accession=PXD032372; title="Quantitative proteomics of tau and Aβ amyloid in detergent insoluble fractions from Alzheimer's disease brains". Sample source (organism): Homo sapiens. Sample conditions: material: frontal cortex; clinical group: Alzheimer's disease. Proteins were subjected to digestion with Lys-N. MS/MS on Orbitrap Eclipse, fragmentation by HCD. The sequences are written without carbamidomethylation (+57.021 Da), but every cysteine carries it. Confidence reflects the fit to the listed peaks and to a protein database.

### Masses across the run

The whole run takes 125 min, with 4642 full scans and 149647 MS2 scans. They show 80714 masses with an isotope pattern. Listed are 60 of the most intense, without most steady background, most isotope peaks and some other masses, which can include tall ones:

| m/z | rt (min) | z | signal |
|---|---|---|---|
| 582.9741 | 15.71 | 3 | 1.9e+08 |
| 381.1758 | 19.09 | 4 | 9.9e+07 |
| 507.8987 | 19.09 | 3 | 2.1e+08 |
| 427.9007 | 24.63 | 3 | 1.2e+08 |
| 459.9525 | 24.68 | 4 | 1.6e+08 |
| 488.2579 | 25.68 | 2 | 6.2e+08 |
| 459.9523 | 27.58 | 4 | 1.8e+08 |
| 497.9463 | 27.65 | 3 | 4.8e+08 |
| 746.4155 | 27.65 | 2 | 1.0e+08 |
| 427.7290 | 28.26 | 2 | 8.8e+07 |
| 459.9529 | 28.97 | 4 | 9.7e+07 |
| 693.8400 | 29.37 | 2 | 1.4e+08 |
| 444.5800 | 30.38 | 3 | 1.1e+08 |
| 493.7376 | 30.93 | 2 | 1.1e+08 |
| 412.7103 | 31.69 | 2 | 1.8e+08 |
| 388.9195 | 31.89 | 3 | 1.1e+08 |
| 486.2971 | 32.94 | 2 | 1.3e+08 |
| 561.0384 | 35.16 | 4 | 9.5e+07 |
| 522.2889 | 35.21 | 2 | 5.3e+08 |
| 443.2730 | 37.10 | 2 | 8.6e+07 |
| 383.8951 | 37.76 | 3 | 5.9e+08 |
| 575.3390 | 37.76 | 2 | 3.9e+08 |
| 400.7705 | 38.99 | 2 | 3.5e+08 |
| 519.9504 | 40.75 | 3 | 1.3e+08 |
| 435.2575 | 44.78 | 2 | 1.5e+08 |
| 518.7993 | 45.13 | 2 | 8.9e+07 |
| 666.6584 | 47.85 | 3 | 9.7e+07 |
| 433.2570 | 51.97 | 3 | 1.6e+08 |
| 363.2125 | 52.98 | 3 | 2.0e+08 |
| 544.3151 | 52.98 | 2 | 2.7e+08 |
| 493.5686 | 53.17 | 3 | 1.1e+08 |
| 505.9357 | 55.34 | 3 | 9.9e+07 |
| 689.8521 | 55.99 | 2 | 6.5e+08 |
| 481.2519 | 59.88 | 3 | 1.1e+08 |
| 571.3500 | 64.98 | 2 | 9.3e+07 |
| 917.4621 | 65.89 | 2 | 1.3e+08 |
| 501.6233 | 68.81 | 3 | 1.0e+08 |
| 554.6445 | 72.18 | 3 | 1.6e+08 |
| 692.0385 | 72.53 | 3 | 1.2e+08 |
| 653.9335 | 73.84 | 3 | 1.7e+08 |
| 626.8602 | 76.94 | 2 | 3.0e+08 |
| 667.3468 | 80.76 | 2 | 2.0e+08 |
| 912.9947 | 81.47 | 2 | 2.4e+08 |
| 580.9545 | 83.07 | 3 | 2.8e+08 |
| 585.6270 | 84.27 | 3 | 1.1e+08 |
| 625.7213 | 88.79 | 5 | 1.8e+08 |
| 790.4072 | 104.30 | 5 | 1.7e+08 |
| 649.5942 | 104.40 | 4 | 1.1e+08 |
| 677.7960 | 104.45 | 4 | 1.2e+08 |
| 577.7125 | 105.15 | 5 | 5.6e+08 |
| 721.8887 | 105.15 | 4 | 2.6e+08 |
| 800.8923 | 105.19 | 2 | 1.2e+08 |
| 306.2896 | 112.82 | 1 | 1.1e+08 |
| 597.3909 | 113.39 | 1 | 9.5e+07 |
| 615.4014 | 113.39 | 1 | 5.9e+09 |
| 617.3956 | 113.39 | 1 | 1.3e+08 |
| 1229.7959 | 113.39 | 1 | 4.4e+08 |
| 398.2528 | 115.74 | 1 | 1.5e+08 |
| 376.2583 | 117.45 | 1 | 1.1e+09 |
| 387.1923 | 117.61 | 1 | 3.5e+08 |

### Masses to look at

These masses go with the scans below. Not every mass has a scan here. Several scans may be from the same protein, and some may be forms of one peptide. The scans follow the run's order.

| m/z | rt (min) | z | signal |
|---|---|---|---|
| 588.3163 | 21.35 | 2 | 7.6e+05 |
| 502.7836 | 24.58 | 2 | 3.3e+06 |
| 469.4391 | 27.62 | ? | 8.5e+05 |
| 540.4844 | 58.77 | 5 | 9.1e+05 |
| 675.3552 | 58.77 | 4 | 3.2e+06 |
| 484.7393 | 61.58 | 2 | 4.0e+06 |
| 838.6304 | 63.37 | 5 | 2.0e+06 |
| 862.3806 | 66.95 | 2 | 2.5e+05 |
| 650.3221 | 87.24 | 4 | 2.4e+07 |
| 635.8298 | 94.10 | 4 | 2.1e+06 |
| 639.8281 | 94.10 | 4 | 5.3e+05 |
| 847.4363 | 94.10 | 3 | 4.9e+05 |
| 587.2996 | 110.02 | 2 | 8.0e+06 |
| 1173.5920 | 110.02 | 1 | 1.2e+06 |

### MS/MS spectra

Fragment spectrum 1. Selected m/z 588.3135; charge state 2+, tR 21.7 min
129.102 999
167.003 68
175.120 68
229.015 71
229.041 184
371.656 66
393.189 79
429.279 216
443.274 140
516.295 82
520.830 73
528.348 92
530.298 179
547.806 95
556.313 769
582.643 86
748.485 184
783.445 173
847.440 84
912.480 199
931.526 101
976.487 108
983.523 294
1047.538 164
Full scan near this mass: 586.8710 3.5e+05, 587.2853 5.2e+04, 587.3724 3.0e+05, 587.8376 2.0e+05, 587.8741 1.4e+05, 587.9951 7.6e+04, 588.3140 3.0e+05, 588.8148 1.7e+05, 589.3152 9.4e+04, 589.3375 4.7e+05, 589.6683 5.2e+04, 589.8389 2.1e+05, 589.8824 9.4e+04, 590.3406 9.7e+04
Interpretation: KAENQVLAM[+15.9949]R [90%]
From: B-cell receptor-associated protein 31 (BCAP31, P51572)
Peaks accounted for:
175.120	y1
393.189	y3
556.313	precursor-CH4SO++
783.445	b7
847.440	y7
976.487	y8
983.523	y9-CH4SO
1047.538	y9

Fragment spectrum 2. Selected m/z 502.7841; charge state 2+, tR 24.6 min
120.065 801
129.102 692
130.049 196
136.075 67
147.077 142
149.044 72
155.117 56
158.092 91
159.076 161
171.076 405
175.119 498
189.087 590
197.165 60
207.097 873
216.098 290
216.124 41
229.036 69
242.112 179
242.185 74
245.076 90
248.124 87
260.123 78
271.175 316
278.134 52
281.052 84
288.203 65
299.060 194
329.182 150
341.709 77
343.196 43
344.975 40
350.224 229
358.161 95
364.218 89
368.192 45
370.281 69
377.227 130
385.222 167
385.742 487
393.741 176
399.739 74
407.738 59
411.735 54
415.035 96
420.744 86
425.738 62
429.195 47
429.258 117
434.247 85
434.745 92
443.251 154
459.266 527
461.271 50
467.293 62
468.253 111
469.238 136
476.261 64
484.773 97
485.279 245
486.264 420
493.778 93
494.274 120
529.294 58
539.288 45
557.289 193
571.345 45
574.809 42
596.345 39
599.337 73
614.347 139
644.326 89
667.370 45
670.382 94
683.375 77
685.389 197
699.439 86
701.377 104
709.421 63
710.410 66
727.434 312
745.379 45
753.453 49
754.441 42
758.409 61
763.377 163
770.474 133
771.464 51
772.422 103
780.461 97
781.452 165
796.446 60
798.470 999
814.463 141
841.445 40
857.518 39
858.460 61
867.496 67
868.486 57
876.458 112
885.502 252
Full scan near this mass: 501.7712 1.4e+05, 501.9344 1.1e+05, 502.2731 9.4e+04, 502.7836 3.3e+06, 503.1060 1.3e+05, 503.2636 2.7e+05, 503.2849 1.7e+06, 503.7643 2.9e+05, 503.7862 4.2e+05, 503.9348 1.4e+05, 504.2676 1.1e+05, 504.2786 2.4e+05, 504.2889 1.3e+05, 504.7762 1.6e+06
Interpretation: KLKDELAST [95%]
From: B-cell receptor-associated protein 31 (BCAP31, P51572)
Peaks accounted for:
120.065	y1
189.087	y2-H2O
207.097	y2
242.185	b2
260.123	y3-H2O
278.134	y3
358.161	int(DEL)
364.218	b6++
370.281	b3
399.739	b7++
429.195	int(DELA)
434.247	b8-H2O++
434.745	b8-NH3++
443.251	b8++
467.293	b4-H2O
493.778	precursor-H2O++
494.274	precursor-NH3++
596.345	b5-H2O
614.347	b5
699.439	a6
709.421	b6-H2O
710.410	b6-NH3
727.434	b6
745.379	y7-H2O
763.377	y7
770.474	a7
780.461	b7-H2O
781.452	b7-NH3
798.470	b7
858.460	y8-H2O
867.496	b8-H2O
868.486	b8-NH3
876.458	y8
885.502	b8

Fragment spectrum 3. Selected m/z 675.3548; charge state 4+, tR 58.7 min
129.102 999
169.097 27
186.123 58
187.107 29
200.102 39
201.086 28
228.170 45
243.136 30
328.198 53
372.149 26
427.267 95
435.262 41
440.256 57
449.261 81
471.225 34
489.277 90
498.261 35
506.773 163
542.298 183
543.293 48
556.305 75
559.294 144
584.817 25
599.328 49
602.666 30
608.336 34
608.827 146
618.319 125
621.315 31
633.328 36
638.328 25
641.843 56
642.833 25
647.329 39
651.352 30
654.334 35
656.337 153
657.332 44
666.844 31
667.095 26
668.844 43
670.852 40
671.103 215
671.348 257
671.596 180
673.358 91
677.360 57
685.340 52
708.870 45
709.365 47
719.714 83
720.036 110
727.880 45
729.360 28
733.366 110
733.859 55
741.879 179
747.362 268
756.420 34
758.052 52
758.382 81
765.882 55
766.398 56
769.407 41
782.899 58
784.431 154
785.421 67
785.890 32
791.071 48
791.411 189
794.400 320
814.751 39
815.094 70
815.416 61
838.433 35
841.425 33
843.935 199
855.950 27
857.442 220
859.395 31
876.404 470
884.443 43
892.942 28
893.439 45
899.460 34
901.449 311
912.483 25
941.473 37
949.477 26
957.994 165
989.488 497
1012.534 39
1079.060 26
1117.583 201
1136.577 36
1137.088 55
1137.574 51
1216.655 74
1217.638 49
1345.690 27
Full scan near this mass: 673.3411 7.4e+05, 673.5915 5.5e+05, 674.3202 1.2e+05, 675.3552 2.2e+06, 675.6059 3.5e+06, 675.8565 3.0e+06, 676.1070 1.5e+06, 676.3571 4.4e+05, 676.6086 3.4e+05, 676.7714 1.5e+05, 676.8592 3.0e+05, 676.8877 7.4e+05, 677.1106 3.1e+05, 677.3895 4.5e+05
Interpretation: KGAAVDGGKLDVGNAEVKLEEENRSL [99%]
From: B-cell receptor-associated protein 31 (BCAP31, P51572)
Peaks accounted for:
169.097	b2-NH3
186.123	b2
200.102	int(GAA)
201.086	int(AE)
228.170	int(VK)
243.136	int(LE)
328.198	b4
372.149	int(GNAE)
427.267	b5
440.256	b10-H2O++
449.261	b10++
489.277	y4
498.261	b11-NH3++
506.773	b11++
542.298	b6
556.305	b12++
559.294	y9++
584.817	b13++
608.336	b19+++
608.827	y10++
618.319	y5
633.328	b14-NH3++
638.328	b8-H2O
641.843	b14++
651.352	b20+++
656.337	b8
668.844	b15-NH3++
670.852	precursor-H2O++++
671.103	precursor-NH3++++
671.348	precursor-NH3++++ iso1
671.596	precursor-NH3++++ iso2
673.358	y11++
677.360	b15++
708.870	y12++
719.714	y20+++
729.360	y6-H2O
733.366	b16-NH3++
741.879	b16++
747.362	y6
758.052	y21+++
758.382	y21+++ iso1
765.882	y13++
782.899	b17-NH3++
784.431	b9
785.890	y14-NH3++
791.071	y22+++
791.411	b17++
794.400	y14++
814.751	y23+++
838.433	y24+++
843.935	y15++
857.442	y25+++
876.404	y7
892.942	y16-NH3++
893.439	y16-NH3++ iso1
901.449	y16++
949.477	y17-NH3++
957.994	y17++
989.488	y8
1012.534	b11
1079.060	y20++
1117.583	y9
1136.577	y21++
1137.088	y21++ iso1
1216.655	y10
1345.690	y11

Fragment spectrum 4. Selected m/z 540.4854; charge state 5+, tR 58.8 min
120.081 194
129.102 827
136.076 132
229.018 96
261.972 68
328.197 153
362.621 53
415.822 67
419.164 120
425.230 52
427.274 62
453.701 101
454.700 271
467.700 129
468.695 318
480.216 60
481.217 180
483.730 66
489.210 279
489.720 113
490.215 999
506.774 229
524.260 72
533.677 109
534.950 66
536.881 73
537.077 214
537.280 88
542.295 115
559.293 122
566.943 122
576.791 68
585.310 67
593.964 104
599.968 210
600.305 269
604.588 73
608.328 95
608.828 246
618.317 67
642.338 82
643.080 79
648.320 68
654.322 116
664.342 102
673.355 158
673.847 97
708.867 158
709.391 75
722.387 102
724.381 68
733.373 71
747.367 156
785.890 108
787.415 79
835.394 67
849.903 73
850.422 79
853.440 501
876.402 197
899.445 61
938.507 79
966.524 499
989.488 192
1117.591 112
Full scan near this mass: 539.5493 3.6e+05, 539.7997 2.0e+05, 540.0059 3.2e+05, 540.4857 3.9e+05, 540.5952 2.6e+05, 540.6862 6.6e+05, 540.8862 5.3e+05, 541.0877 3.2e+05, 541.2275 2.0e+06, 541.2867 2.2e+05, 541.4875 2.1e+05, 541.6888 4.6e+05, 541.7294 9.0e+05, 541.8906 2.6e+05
The same neutral mass as scan 3, at another charge and at about the same time. The peaks in common include scan 3's y6, y7, y8, y9, y9++, y10++, y11++ and y12++.
Interpretation: KGAAVDGGKLDVGNAEVKLEEENRSL [90%]
From: B-cell receptor-associated protein 31 (BCAP31, P51572)
Peaks accounted for:
120.081	b3-H2O++
328.197	b4
427.274	b5
506.774	b11++
536.881	precursor-H2O^5
537.077	precursor-NH3^5
537.280	precursor-NH3^5 iso1
542.295	b6
559.293	y9++
600.305	y5-H2O
608.328	b19+++
608.828	y10++
618.317	y5
664.342	y11-H2O++
673.355	y11++
708.867	y12++
733.373	b16-NH3++
747.367	y6
785.890	y14-NH3++
876.402	y7
989.488	y8
1117.591	y9

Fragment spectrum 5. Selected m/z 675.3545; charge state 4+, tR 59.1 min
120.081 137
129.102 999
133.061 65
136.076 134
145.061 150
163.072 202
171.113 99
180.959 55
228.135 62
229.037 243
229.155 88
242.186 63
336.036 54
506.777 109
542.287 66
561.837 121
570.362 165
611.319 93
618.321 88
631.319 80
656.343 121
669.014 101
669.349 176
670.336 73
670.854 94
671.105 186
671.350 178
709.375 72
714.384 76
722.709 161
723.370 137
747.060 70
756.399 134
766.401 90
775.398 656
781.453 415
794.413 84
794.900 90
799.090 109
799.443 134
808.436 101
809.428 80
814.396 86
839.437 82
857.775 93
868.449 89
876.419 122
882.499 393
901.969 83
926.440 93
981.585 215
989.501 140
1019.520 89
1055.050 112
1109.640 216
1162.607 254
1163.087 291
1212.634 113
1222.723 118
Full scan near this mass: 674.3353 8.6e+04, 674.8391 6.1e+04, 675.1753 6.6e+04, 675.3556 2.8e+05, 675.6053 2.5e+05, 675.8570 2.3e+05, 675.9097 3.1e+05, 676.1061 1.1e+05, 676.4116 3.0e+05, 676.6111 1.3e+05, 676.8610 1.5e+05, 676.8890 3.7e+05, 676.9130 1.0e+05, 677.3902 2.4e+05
Same precursor as scan 3 and at about the same time. Recurring here: scan 3's b6, b8, b11++, y5, y7, y8 and y14++.
Interpretation: KGAAVDGGKLDVGNAEVKLEEENRSL [90%]
From: B-cell receptor-associated protein 31 (BCAP31, P51572)
Peaks accounted for:
120.081	b3-H2O++
506.777	b11++
542.287	b6
611.319	y23++++
618.321	y5
656.343	b8
670.854	precursor-H2O++++
671.105	precursor-NH3++++
671.350	precursor-NH3++++ iso1
775.398	b23+++
794.413	y14++
876.419	y7
989.501	y8
1162.607	b23++
1212.634	y23-H2O++

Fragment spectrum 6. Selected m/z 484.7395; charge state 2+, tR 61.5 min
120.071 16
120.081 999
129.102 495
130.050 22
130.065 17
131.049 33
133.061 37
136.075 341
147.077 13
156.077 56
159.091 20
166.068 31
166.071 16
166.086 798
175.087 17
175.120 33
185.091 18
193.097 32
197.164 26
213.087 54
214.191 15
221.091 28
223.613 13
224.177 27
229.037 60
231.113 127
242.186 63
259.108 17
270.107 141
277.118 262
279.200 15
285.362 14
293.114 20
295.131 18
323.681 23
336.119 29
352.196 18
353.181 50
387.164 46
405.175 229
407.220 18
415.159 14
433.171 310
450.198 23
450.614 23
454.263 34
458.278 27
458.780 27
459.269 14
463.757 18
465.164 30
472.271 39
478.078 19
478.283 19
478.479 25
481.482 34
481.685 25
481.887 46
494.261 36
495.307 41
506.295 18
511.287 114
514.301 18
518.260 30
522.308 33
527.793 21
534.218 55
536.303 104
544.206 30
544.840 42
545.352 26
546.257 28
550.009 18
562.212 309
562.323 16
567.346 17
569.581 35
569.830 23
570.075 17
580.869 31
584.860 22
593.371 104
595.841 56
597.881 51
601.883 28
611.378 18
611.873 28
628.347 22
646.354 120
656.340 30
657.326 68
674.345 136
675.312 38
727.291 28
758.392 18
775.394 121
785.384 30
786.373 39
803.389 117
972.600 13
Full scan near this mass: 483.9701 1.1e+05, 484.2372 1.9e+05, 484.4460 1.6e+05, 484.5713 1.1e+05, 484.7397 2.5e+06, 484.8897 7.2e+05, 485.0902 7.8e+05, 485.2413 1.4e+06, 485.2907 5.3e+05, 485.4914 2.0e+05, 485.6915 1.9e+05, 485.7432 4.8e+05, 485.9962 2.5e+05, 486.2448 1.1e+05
Interpretation: KLPDGYEF [99%]
From: Galectin-1 (LGALS1, P09382)
Peaks accounted for:
120.081	immonium F
136.075	immonium Y
166.086	y1
185.091	int(PD-CO)
193.097	int(GY-CO)
213.087	int(PD)
214.191	a2
221.091	int(GY)
224.177	b2-H2O
242.186	b2
270.107	int(PDG)
277.118	y2-H2O
293.114	int(YE)
295.131	y2
336.119	int(DGY)
433.171	int(PDGY)
454.263	b4
465.164	int(DGYE)
494.261	b5-NH3
511.287	b5
562.212	int(PDGYE)
646.354	a6
656.340	b6-H2O
657.326	b6-NH3
674.345	b6
727.291	y6
775.394	a7
785.384	b7-H2O
786.373	b7-NH3
803.389	b7

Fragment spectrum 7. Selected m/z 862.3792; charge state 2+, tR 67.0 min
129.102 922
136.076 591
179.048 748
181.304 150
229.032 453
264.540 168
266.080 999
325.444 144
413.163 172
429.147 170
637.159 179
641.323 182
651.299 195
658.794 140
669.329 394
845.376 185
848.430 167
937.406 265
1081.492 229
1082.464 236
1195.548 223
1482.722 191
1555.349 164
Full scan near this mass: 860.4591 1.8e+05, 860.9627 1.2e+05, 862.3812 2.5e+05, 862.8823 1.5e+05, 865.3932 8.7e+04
Interpretation: KTFYEPGEEITYSC [90%]
From: Beta-2-glycoprotein 1 (APOH, P02749)
Peaks accounted for:
136.076	immonium Y
179.048	y1
266.080	y2
429.147	y3
669.329	b5
1081.492	b9

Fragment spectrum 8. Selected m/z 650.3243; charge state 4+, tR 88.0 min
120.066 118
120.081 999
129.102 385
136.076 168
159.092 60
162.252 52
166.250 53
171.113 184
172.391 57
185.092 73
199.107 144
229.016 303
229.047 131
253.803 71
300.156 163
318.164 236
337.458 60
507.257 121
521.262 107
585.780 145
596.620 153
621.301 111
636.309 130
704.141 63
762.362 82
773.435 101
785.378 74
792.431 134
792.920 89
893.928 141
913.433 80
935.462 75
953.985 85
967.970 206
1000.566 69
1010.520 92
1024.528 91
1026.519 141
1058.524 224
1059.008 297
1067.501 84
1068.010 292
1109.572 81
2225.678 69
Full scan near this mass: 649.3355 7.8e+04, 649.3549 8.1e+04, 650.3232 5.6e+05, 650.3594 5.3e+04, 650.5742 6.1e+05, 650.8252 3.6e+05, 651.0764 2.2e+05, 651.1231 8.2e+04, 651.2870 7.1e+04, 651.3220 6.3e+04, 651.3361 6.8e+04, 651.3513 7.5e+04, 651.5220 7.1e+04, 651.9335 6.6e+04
Interpretation: no peptide assigned

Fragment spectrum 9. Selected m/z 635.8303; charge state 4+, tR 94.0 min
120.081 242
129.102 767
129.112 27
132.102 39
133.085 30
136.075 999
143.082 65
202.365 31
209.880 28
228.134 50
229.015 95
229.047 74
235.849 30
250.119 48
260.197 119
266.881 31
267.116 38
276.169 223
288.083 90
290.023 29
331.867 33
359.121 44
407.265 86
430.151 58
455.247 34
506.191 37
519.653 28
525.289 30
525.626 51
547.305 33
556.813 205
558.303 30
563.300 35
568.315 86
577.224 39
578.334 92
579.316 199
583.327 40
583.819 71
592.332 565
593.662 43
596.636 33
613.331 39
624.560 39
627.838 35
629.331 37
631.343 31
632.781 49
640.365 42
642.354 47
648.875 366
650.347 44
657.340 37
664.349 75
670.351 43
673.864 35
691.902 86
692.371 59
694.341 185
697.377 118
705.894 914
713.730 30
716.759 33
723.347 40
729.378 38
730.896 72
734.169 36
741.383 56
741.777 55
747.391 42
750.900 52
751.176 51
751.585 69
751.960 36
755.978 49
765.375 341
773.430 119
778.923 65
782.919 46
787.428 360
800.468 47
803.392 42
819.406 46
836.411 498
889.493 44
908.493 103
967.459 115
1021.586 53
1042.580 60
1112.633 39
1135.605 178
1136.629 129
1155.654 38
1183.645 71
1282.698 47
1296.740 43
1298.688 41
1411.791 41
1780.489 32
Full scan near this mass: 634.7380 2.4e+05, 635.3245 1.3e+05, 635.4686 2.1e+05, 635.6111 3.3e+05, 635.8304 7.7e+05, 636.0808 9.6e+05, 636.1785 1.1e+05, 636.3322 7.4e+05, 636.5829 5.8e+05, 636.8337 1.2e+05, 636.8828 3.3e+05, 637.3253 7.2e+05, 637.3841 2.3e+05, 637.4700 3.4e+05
Interpretation: KFPNRLNLEAINYMAADGDFKI [99%]
From: Galectin-1 (LGALS1, P09382)
Peaks accounted for:
120.081	immonium F
129.112	immonium R
132.102	y1
136.075	immonium Y
143.082	int(AA)
228.134	int(LN)
260.197	y2
276.169	b2
288.083	int(DGD)
359.121	int(ADGD)
407.265	y3
525.289	b13+++
525.626	b13+++ iso1
556.813	b9++
579.316	y5
583.327	b10-H2O++
583.819	b10-NH3++
592.332	b10++
640.365	b11-NH3++
648.875	b11++
694.341	y6
697.377	b12-NH3++
705.894	b12++
765.375	y7
778.923	b13-NH3++
787.428	b13++
836.411	y8
967.459	y9
1112.633	b9
1155.654	a10
1183.645	b10
1296.740	b11

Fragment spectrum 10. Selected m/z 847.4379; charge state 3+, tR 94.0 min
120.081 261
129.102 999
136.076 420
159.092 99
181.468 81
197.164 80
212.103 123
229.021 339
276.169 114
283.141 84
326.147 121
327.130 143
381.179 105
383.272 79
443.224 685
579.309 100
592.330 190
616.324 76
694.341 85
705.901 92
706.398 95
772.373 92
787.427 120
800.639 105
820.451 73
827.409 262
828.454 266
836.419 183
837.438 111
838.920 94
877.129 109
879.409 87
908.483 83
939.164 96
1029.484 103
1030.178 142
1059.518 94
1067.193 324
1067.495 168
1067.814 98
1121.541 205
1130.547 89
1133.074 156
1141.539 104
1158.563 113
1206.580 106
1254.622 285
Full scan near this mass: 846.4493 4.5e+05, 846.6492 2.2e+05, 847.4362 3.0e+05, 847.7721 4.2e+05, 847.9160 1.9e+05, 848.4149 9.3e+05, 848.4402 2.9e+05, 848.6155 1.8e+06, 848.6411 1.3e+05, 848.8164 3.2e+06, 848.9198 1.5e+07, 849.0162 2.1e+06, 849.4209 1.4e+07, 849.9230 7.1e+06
The same neutral mass as scan 9, in a different charge state and at about the same time. Shared peaks include scan 9's b2, b10++, b12++, b13++, y5, y6 and y8.
Interpretation: KFPNRLNLEAINYMAADGDFKI [90%]
From: Galectin-1 (LGALS1, P09382)
Peaks accounted for:
120.081	immonium F
136.076	immonium Y
276.169	b2
579.309	y5
592.330	b10++
694.341	y6
705.901	b12++
706.398	b12++ iso1
787.427	b13++
827.409	y15-NH3++
836.419	y8
1133.074	y20++
1206.580	y21++

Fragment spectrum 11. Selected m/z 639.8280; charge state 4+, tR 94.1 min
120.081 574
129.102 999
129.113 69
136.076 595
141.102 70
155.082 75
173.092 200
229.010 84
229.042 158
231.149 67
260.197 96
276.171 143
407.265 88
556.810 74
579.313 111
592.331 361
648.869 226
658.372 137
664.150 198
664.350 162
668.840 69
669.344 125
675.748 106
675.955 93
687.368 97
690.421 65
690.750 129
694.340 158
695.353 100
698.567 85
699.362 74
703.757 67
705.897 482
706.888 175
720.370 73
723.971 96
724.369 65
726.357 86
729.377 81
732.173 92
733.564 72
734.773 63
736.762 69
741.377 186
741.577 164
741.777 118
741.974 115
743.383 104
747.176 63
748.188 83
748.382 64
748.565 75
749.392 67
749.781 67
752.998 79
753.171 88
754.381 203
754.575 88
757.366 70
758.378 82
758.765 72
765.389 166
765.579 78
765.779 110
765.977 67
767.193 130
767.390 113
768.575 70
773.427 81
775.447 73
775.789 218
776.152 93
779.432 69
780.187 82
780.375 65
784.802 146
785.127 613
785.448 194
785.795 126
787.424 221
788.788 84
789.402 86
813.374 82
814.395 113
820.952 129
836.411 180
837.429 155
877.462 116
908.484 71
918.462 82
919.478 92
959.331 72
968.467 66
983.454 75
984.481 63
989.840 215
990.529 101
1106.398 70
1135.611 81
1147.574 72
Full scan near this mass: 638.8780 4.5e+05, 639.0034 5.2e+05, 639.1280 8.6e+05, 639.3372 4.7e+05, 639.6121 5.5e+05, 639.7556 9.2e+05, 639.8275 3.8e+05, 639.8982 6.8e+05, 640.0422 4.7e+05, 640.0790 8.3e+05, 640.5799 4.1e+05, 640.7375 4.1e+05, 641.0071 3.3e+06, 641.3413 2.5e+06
Compared with scan 9, this peptide measures about 15.99 Da heavier. The peaks in common include that scan's b11++, b12++, b13++, y2, y3, y5, y6 and y8. Moved by the same mass: that scan's y9 to 983.454.
Interpretation: KFPNRLNLEAINYM[+15.9949]AADGDFKI [99%]
From: Galectin-1 (LGALS1, P09382)
Peaks accounted for:
120.081	immonium F
129.113	immonium R
136.076	immonium Y
260.197	y2
276.171	b2
407.265	y3
556.810	b9++
579.313	y5
592.331	b10++
648.869	b11++
694.340	y6
705.897	b12++
787.424	b13++
836.411	y8
983.454	y9

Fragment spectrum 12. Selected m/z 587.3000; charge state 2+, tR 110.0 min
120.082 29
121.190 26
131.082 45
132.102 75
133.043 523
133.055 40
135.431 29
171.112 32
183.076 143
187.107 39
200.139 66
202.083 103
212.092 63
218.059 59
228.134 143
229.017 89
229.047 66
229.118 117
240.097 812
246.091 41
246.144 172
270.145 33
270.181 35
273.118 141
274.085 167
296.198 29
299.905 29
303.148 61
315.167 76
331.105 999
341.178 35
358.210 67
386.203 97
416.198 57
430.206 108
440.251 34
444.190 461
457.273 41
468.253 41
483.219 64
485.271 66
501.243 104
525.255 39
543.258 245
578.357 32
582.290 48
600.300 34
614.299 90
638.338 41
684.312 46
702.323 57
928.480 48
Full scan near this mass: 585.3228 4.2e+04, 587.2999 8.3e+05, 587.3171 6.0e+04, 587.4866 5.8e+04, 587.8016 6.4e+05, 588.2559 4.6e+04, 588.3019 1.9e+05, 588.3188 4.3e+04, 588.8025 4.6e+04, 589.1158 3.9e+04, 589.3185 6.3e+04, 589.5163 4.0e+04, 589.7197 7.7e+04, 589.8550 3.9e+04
Interpretation: [+42.0106]-ACGLVASNLNL [99%]
From: Galectin-1 (LGALS1, P09382)
Peaks accounted for:
132.102	y1
133.043	immonium C(cam)
228.134	y2-H2O
229.118	y2-NH3
246.091	a2
246.144	y2
270.181	int(GLV)
273.118	int(ASN)
274.085	b2
315.167	int(SNL)
331.105	b3
386.203	int(ASNL)
416.198	a4
444.190	b4
543.258	b5
614.299	b6

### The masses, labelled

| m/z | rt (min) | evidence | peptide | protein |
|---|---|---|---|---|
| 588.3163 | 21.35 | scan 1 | KAENQVLAM[+15.9949]R | BCAP31 |
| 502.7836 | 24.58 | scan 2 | KLKDELAST | BCAP31 |
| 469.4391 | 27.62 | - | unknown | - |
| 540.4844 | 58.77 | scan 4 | KGAAVDGGKLDVGNAEVKLEEENRSL | BCAP31 |
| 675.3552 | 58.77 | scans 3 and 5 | KGAAVDGGKLDVGNAEVKLEEENRSL | BCAP31 |
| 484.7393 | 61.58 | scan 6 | KLPDGYEF | LGALS1 |
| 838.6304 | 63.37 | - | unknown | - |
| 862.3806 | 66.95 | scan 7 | KTFYEPGEEITYSC | APOH |
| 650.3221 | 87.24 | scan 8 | unknown | - |
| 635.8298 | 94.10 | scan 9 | KFPNRLNLEAINYMAADGDFKI | LGALS1 |
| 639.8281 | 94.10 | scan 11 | KFPNRLNLEAINYM[+15.9949]AADGDFKI | LGALS1 |
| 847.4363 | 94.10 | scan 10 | KFPNRLNLEAINYMAADGDFKI | LGALS1 |
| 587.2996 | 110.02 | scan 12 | [+42.0106]-ACGLVASNLNL | LGALS1 |
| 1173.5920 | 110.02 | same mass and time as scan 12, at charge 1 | [+42.0106]-ACGLVASNLNL | LGALS1 |

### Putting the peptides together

- Scans 1, 2, 3, 4 and 5: 3 peptides of B-cell receptor-associated protein 31 (BCAP31, P51572). These scans cover residues 159-184, 190-198 and 204-213 of its 246 residues.
- Scans 6, 9, 10, 11 and 12: 3 peptides of Galectin-1 (LGALS1, P09382). These scans cover residues 2-12 and 100-129 of its 135 residues.